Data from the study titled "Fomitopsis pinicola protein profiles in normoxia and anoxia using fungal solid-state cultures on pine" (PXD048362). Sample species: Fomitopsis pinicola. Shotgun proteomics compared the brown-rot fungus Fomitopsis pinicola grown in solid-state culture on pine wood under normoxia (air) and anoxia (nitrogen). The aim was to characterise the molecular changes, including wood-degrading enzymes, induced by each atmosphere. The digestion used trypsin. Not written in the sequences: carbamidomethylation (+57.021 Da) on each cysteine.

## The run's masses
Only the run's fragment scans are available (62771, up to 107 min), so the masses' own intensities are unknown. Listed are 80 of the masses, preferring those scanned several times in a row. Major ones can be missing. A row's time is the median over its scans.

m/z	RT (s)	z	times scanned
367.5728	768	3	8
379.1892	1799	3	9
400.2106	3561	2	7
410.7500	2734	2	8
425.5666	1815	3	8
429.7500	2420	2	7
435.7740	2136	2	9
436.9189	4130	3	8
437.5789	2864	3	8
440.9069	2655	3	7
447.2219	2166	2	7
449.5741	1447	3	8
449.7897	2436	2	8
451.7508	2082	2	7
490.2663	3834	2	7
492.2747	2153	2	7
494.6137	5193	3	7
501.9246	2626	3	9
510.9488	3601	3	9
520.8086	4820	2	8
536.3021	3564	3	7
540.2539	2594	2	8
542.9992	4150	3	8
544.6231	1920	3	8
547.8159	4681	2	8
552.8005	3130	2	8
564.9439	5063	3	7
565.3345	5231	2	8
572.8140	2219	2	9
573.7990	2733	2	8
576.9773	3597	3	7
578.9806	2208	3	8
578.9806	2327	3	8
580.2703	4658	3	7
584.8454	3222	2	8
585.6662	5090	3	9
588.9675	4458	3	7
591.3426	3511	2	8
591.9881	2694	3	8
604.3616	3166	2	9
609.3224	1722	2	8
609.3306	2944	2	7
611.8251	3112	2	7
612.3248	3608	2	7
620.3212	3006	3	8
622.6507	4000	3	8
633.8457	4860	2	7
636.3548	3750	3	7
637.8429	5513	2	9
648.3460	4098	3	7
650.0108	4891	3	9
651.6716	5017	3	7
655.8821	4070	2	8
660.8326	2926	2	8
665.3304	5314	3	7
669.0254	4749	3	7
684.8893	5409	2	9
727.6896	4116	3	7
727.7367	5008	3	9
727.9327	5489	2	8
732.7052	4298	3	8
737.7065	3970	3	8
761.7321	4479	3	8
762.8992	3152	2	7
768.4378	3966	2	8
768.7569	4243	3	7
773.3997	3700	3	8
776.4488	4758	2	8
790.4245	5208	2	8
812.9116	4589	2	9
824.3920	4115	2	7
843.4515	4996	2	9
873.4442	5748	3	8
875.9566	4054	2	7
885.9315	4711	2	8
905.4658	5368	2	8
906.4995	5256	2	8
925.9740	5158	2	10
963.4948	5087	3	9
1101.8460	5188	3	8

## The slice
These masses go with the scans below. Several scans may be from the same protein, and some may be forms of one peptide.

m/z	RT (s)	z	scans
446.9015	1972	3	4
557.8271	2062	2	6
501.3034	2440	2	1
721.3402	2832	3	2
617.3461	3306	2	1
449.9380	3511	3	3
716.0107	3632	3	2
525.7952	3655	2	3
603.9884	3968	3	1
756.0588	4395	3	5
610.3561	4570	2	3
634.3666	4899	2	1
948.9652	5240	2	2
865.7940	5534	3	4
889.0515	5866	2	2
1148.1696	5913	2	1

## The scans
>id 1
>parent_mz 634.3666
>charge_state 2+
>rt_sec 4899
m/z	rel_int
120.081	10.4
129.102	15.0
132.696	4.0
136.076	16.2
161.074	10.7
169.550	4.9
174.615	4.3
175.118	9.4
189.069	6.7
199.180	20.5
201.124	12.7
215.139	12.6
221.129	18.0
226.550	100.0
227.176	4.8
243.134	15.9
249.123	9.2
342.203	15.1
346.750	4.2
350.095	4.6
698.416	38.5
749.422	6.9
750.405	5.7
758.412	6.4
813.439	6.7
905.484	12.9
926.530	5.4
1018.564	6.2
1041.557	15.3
Best match: LLDIDPIEIAR, secure
Fragment assignments:
  175.118 y1
  698.416 y6
  813.439 y7
  926.530 y8
  1041.557 y9
  227.176 b2
  342.203 b3
  199.180 a2

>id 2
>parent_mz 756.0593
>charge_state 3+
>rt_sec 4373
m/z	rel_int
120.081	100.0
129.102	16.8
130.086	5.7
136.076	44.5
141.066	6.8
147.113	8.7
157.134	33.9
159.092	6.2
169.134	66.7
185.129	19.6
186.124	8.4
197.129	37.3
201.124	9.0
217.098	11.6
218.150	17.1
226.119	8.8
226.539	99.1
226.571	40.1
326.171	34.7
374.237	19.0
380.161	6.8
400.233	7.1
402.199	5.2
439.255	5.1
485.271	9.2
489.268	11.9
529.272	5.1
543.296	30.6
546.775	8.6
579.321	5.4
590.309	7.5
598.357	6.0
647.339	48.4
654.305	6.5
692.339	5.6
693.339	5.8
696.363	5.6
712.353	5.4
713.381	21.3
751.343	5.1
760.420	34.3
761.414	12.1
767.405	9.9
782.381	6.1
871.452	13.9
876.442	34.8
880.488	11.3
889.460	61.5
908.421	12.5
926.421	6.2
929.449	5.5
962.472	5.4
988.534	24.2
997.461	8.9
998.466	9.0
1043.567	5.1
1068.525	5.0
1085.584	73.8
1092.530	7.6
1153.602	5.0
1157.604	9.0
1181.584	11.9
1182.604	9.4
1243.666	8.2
Best match: AIGKDIDYFSAPVELGTDGVAK, secure
Fragment assignments:
  147.113 y1
  218.150 y2
  374.237 y4
  489.268 y5
  590.309 y6
  647.339 y7
  760.420 y8
  889.460 y9
  988.534 y10
  1085.584 y11
  543.296 y11²⁺
  1243.666 y13
  185.129 b2
  485.271 b5
  598.357 b6
  713.381 b7
  876.442 b8
  1181.584 b11
  129.102 y1-H2O
  130.086 y1-NH3
  201.124 y2-NH3
  871.452 y9-H2O
  696.363 b7-NH3
  1092.530 b10-H2O
  546.775 b10-H2O²⁺
  157.134 a2
  169.134 int. PV-CO
  186.124 int. GK
  197.129 int. PV
  326.171 int. PVE
  439.255 int. PVEL
  120.081 immonium F
  136.076 immonium Y

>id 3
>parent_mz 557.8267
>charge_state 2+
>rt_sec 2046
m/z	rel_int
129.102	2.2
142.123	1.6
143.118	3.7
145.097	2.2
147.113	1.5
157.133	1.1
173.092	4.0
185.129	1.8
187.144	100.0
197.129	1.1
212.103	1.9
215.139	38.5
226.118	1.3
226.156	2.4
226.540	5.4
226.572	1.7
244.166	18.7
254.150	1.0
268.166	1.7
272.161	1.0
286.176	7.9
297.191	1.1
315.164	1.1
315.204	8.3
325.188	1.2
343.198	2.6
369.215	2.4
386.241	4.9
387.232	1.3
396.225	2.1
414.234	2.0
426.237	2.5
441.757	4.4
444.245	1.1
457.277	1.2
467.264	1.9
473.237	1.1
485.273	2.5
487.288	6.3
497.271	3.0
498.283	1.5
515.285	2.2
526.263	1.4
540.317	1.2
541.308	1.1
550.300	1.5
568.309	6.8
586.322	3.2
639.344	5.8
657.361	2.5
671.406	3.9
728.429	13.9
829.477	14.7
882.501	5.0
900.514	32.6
Best match: TLATGIATAAPK, secure
Fragment assignments:
  147.113 y1
  244.166 y2
  315.204 y3
  386.241 y4
  487.288 y5
  671.406 y7
  728.429 y8
  829.477 y9
  900.514 y10
  215.139 b2
  286.176 b3
  444.245 b5
  129.102 y1-H2O
  226.156 y2-H2O
  297.191 y3-H2O
  540.317 y6-H2O
  882.501 y10-H2O
  441.757 y10-H2O²⁺
  197.129 b2-H2O
  268.166 b3-H2O
  369.215 b4-H2O
  426.237 b5-H2O
  187.144 a2
  145.097 int. AT-CO
  157.133 int. LA-CO
  173.092 int. AT
  185.129 int. LA
  254.150 int. TGI-H2O
  272.161 int. TGI
  315.164 int. ATAA
  343.198 int. LATG

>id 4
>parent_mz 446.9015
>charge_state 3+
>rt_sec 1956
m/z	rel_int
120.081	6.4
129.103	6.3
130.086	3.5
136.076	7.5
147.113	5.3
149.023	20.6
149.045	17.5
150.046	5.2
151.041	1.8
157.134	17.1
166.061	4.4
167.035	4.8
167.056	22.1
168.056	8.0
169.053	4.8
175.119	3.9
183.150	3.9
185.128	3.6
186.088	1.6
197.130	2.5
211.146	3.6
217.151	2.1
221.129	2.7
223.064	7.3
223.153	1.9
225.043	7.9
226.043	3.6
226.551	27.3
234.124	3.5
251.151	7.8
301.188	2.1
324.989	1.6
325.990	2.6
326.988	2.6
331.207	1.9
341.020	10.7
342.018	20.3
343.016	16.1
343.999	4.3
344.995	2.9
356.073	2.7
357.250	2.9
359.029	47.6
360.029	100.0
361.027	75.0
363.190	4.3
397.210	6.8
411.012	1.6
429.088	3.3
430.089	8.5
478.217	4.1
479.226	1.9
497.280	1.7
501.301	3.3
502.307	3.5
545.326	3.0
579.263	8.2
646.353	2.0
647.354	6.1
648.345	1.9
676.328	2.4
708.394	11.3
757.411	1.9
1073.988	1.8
Best match: IHPLGELTDSEK, probable
Fragment assignments:
  147.113 y1
  363.190 y3
  478.217 y4
  579.263 y5
  251.151 b2
  647.354 b6
  129.103 y1-H2O
  130.086 y1-NH3
  223.153 a2

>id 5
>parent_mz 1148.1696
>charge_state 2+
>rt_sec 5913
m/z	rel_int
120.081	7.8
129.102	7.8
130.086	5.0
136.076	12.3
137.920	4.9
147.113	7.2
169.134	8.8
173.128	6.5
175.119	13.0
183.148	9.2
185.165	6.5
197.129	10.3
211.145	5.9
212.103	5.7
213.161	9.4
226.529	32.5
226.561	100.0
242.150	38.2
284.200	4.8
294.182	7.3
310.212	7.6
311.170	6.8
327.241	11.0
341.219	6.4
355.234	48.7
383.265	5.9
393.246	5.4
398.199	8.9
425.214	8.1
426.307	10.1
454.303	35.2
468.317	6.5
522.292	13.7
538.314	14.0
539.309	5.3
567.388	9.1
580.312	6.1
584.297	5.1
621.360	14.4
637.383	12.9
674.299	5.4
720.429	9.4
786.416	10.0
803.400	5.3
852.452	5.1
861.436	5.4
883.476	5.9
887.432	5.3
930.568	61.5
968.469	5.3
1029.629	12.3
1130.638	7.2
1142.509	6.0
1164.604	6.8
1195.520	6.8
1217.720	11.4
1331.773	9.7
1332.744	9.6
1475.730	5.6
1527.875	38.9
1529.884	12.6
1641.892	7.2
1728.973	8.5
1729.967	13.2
Best match: AAVLVISNPVNSTVPIVVEVFK, secure
Fragment assignments:
  147.113 y1
  294.182 y2
  393.246 y3
  522.292 y4
  621.360 y5
  720.429 y6
  930.568 y8
  1029.629 y9
  1217.720 y11
  1331.773 y12
  1527.875 y14
  1728.973 y16
  242.150 b3
  355.234 b4
  454.303 b5
  567.388 b6
  129.102 y1-H2O
  130.086 y1-NH3
  327.241 a4
  426.307 a5
  169.134 int. PV-CO
  183.148 int. PI-CO
  185.165 int. VL-CO
  197.129 int. PV
  211.145 int. PI
  212.103 int. NP
  213.161 int. VL
  310.212 int. VPI
  311.170 int. NPV
  383.265 int. AVLV
  425.214 int. NPVN
  120.081 immonium F
  1729.967 y16 M+1

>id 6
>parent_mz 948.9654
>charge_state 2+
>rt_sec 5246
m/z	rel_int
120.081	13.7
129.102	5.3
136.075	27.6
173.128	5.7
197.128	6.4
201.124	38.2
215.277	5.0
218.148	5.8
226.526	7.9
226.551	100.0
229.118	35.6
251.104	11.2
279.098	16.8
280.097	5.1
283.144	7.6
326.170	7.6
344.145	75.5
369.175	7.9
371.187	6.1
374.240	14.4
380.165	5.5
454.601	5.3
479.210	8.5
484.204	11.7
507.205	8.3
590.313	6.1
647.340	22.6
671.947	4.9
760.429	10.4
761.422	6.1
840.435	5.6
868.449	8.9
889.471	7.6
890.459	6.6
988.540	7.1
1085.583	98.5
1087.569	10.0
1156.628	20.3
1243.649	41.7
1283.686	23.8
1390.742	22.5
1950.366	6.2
Relative to scan 2, the neutral mass is about 369.24 Da lighter. The peaks in common include that scan's y4, y6, y7, y8, y9, y10, y11 and y13. Moved by the same mass: that scan's b6 to 229.118 (b2 here), b7 to 344.145 (b3 here), b8 to 507.205 (b4 here).
Best match: DIDYFSAPVELGTDGVAK, secure
Fragment assignments:
  218.148 y2
  374.240 y4
  590.313 y6
  647.340 y7
  760.429 y8
  889.471 y9
  988.540 y10
  1085.583 y11
  1156.628 y12
  1243.649 y13
  1390.742 y14
  229.118 b2
  344.145 b3
  507.205 b4
  129.102 y1-H2O
  201.124 a2
  197.128 int. PV
  251.104 int. DY-CO
  279.098 int. DY
  326.170 int. PVE
  120.081 immonium F
  136.075 immonium Y

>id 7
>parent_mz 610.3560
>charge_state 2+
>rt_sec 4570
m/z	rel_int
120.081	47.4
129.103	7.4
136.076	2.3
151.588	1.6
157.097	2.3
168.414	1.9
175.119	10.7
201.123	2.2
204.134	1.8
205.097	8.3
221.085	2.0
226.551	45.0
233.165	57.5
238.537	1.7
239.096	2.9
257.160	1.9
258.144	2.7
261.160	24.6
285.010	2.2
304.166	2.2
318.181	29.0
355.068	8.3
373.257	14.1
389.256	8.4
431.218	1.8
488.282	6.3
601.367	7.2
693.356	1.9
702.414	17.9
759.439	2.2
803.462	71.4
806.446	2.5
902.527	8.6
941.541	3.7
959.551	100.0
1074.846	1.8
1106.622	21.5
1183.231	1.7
Best match: IFGVTTLDVVR, secure
Fragment assignments:
  175.119 y1
  373.257 y3
  488.282 y4
  601.367 y5
  702.414 y6
  803.462 y7
  902.527 y8
  959.551 y9
  1106.622 y10
  261.160 b2
  318.181 b3
  257.160 y2-NH3
  941.541 y9-H2O
  233.165 a2
  129.103 int. GV-CO
  157.097 int. GV
  201.123 int. VT
  205.097 int. FG
  258.144 int. GVT
  304.166 int. FGV
  120.081 immonium F

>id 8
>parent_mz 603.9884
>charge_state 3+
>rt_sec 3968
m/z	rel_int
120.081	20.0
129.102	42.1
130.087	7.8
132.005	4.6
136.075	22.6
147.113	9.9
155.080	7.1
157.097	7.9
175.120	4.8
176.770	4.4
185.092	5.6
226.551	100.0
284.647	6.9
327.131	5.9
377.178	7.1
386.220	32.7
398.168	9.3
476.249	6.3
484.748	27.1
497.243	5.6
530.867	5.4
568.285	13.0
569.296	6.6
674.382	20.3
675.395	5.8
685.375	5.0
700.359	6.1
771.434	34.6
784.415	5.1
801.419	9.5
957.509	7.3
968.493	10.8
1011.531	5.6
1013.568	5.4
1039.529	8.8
Best match: PSFVHLTADAPGGDAVKK, probable
Fragment assignments:
  147.113 y1
  674.382 y7
  771.434 y8
  386.220 y8²⁺
  957.509 y10
  185.092 b2
  568.285 b5
  284.647 b5²⁺
  968.493 b9
  484.748 b9²⁺
  1039.529 b10
  129.102 y1-H2O
  130.087 y1-NH3
  157.097 a2
  1011.531 a10
  155.080 int. PG
  327.131 int. PGGD
  398.168 int. PGGDA
  120.081 immonium F

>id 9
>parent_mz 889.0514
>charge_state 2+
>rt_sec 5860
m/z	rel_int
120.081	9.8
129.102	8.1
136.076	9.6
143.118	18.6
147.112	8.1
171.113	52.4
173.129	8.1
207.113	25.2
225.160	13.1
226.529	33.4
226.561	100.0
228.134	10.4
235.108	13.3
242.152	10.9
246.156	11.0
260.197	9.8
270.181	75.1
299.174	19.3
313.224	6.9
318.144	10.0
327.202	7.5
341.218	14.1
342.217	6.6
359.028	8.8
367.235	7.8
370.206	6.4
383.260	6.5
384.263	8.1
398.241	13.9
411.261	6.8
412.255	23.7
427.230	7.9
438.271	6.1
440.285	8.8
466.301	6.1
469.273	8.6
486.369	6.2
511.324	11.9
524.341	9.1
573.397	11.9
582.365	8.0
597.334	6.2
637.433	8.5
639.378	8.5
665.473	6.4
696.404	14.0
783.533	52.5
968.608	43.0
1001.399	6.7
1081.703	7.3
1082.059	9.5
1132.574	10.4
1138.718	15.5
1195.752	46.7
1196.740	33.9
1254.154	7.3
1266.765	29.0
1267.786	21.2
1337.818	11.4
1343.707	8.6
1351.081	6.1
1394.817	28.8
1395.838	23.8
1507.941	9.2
Best match: AVVLGAAGGIGQPLSLLLK, secure
Fragment assignments:
  147.112 y1
  260.197 y2
  486.369 y4
  573.397 y5
  783.533 y7
  968.608 y9
  1081.703 y10
  1138.718 y11
  1195.752 y12
  1266.765 y13
  1337.818 y14
  1394.817 y15
  1507.941 y16
  171.113 b2
  270.181 b3
  383.260 b4
  440.285 b5
  511.324 b6
  582.365 b7
  639.378 b8
  696.404 b9
  129.102 y1-H2O
  143.118 a2
  228.134 int. GGI
  242.152 int. LGA
  299.174 int. IGQ
  341.218 int. VLGA
  411.261 int. PLSL
  524.341 int. PLSLL
  637.433 int. PLSLLL

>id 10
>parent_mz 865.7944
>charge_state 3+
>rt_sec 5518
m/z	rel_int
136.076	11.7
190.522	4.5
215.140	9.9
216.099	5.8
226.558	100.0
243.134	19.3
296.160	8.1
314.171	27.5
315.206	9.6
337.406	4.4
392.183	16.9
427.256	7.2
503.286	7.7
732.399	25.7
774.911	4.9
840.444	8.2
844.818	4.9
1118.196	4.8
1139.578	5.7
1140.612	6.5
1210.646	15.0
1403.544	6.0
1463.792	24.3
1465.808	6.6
Best match: ELALYDIVNTPGVAADLSHISTPAK, uncertain; or ELALYDIVNTPGVAADISHISTPAK, uncertain
Fragment assignments, assuming the first:
  315.206 y3
  503.286 y5
  1210.646 y12
  1463.792 y15
  732.399 y15²⁺
  243.134 b2
  314.171 b3
  427.256 b4
  296.160 b3-H2O
  215.140 a2
  216.099 int. NT
  392.183 int. LYD
  136.076 immonium Y

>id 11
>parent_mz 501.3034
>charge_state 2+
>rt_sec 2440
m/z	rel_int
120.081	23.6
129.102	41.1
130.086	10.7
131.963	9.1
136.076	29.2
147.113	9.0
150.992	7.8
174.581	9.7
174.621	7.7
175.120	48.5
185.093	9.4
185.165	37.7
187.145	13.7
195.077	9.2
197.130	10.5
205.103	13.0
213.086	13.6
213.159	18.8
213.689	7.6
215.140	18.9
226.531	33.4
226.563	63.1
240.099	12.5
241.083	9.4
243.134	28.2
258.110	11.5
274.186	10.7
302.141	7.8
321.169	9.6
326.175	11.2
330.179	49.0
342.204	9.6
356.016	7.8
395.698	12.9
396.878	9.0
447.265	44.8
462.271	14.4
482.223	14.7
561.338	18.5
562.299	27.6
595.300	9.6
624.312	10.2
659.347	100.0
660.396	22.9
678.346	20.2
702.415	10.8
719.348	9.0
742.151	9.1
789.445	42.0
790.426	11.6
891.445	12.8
Best match: VLEVVSTVR, secure
Fragment assignments:
  175.120 y1
  274.186 y2
  462.271 y4
  561.338 y5
  660.396 y6
  789.445 y7
  213.159 b2
  342.204 b3
  185.165 a2

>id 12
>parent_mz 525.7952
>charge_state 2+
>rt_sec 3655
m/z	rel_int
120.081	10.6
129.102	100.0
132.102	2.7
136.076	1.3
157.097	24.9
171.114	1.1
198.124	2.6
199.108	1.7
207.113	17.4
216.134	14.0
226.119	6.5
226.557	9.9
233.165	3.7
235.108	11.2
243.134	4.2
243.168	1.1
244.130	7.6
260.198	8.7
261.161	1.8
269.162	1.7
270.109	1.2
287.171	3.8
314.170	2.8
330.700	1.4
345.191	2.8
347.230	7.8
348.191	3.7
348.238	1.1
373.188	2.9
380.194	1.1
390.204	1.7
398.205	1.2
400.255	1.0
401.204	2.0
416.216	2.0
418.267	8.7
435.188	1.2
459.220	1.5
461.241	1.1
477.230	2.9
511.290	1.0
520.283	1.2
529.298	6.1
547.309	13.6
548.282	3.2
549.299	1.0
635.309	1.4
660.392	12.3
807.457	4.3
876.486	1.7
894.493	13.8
Best match: GVSFIEASKL, secure
Fragment assignments:
  132.102 y1
  260.198 y2
  347.230 y3
  418.267 y4
  547.309 y5
  660.392 y6
  330.700 y6²⁺
  807.457 y7
  894.493 y8
  157.097 b2
  244.130 b3
  243.168 y2-NH3
  400.255 y4-H2O
  529.298 y5-H2O
  876.486 y8-H2O
  226.119 b3-H2O
  373.188 b4-H2O
  129.102 a2
  216.134 a3
  207.113 int. SF-CO
  233.165 int. FI-CO
  235.108 int. SF
  243.134 int. IE
  261.161 int. FI
  269.162 int. ASK-H2O
  287.171 int. ASK
  314.170 int. IEA
  348.191 int. SFI
  390.204 int. FIE
  401.204 int. IEAS
  416.216 int. EASK
  461.241 int. FIEA
  120.081 immonium F

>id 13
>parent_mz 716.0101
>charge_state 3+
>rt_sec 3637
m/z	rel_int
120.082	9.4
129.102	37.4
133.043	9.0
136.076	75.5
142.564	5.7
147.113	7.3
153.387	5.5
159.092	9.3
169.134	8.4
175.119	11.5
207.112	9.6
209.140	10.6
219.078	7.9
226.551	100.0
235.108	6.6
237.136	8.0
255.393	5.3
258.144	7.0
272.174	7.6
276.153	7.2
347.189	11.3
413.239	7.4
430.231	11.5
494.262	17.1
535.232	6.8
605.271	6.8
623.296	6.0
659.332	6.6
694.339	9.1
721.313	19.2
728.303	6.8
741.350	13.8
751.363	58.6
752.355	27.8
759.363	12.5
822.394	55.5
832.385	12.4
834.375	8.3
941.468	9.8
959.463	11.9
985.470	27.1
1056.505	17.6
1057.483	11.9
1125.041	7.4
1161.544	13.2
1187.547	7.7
Best match: AKDGAGSATLSMAYAGAEFAEK, secure
Fragment assignments:
  147.113 y1
  276.153 y2
  347.189 y3
  494.262 y4
  623.296 y5
  694.339 y6
  751.363 y7
  822.394 y8
  985.470 y9
  1056.505 y10
  1187.547 y11
  759.363 b9
  959.463 b11
  1161.544 b13
  129.102 y1-H2O
  258.144 y2-H2O
  741.350 b9-H2O
  941.468 b11-H2O
  207.112 int. AY-CO
  219.078 int. SM
  235.108 int. AY
  120.082 immonium F
  136.076 immonium Y

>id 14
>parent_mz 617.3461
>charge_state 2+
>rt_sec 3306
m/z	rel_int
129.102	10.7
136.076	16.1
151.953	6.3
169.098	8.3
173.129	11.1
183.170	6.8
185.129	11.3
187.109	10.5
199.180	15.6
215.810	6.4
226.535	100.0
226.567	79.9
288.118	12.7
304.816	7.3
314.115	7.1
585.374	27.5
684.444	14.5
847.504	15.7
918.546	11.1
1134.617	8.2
Best match: VSEAYVPTLVR, secure
Fragment assignments:
  585.374 y5
  684.444 y6
  847.504 y7
  918.546 y8
  1134.617 y10
  187.109 b2
  169.098 b2-H2O
  288.118 int. SEA
  136.076 immonium Y

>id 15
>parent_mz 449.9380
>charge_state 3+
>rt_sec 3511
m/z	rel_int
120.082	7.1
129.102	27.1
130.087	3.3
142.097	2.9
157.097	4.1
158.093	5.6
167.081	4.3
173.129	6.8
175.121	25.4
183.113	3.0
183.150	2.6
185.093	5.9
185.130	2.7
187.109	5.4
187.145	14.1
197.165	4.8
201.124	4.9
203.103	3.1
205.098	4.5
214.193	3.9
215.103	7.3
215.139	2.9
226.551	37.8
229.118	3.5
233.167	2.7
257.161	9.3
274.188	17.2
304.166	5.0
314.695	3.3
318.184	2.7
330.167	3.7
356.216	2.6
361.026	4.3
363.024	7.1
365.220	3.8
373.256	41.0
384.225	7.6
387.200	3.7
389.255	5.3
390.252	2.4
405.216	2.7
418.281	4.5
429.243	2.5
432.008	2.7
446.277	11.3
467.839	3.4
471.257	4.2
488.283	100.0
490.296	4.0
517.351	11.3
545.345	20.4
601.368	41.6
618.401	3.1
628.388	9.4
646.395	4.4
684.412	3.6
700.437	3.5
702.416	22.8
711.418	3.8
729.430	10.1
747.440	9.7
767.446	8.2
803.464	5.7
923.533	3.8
Against scan 7, the neutral mass is about 128.09 Da heavier. Recurring here: scan 7's y1, y3, y4, y5, y6 and y7. Moved by the same mass: that scan's b2 to 389.255 (b3 here), b3 to 446.277 (b4 here).
Best match: KIFGVTTLDVVR, secure
Fragment assignments:
  175.121 y1
  274.188 y2
  373.256 y3
  488.283 y4
  601.368 y5
  702.416 y6
  803.464 y7
  389.255 b3
  446.277 b4
  545.345 b5
  646.395 b6
  747.440 b7
  158.093 y1-NH3
  257.161 y2-NH3
  471.257 y4-NH3
  628.388 b6-H2O
  314.695 b6-H2O²⁺
  729.430 b7-H2O
  365.220 b7-H2O²⁺
  214.193 a2
  418.281 a4
  517.351 a5
  618.401 a6
  129.102 int. GV-CO
  157.097 int. GV
  173.129 int. VT-CO
  183.113 int. VT-H2O
  185.093 int. TT-H2O
  187.109 int. DV-CO
  187.145 int. TL-CO
  201.124 int. VT
  203.103 int. TT
  205.098 int. FG
  215.103 int. DV
  215.139 int. TL
  229.118 int. LD
  304.166 int. FGV
  318.184 int. IFG
  330.167 int. TLD
  405.216 int. FGVT
  120.082 immonium F

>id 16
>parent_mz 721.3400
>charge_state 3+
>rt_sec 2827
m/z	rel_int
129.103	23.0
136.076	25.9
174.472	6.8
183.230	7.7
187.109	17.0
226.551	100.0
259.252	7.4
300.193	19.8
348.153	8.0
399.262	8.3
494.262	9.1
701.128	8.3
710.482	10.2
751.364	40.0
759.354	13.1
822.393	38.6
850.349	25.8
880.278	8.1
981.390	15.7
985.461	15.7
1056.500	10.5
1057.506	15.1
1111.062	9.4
Compared with scan 13, this peptide measures about 15.99 Da heavier. Shared peaks include scan 13's b9, y4, y7, y8, y9 and y10.
Best match: AKDGAGSATLSM(ox)AYAGAEFAEK, probable
Fragment assignments:
  494.262 y4
  751.364 y7
  822.393 y8
  985.461 y9
  1056.500 y10
  759.354 b9
  129.103 y1-H2O
  348.153 int. AEF
  136.076 immonium Y

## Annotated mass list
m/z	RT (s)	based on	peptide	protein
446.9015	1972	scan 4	IHPLGELTDSEK	Malate dehydrogenase (S8FKK1)
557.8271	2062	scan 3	TLATGIATAAPK	Malate dehydrogenase (S8FKK1)
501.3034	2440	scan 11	VLEVVSTVR	Ras GEF (A0A165TRL1)
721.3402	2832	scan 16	AKDGAGSATLSM(ox)AYAGAEFAEK	Malate dehydrogenase (S8FKK1)
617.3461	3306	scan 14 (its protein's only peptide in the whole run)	VSEAYVPTLVR	Uncharacterized protein (S8DTA6) (rests on one peptide)
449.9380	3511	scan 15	KIFGVTTLDVVR	Malate dehydrogenase (S8FKK1)
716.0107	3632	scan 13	AKDGAGSATLSMAYAGAEFAEK	Malate dehydrogenase (S8FKK1)
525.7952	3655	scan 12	GVSFIEASKL	Malate dehydrogenase (S8FKK1)
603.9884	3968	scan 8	PSFVHLTADAPGGDAVKK	Malate dehydrogenase (S8FKK1)
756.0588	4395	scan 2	AIGKDIDYFSAPVELGTDGVAK	Malate dehydrogenase (S8FKK1)
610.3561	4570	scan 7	IFGVTTLDVVR	Malate dehydrogenase (S8FKK1)
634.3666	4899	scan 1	LLDIDPIEIAR	Ras GEF (A0A165TRL1)
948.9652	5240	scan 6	DIDYFSAPVELGTDGVAK	Malate dehydrogenase (S8FKK1)
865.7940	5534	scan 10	ELALYDIVNTPGVAADLSHISTPAK (I or L uncertain)	Malate dehydrogenase (S8FKK1)
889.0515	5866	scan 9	AVVLGAAGGIGQPLSLLLK	Malate dehydrogenase (S8FKK1)
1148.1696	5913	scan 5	AAVLVISNPVNSTVPIVVEVFK	Malate dehydrogenase (S8FKK1)

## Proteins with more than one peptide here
- Scans 1 and 11: 2 peptides of Ras GEF (DAEQUDRAFT_754252, A0A165TRL1, Daedalea quercina). These scans cover residues 425-433 and 1059-1069 of its 1316 residues.
- Scans 2, 3, 4, 5, 6, 7, 8, 9, 10, 12, 13, 15 and 16: 12 peptides of Malate dehydrogenase (FOMPIDRAFT_1024432, S8FKK1, Fomitopsis schrenkii). These scans cover residues 5-23, 30-54, 94-127, 136-147, 215-236, 250-301 and 318-327 of its 327 residues.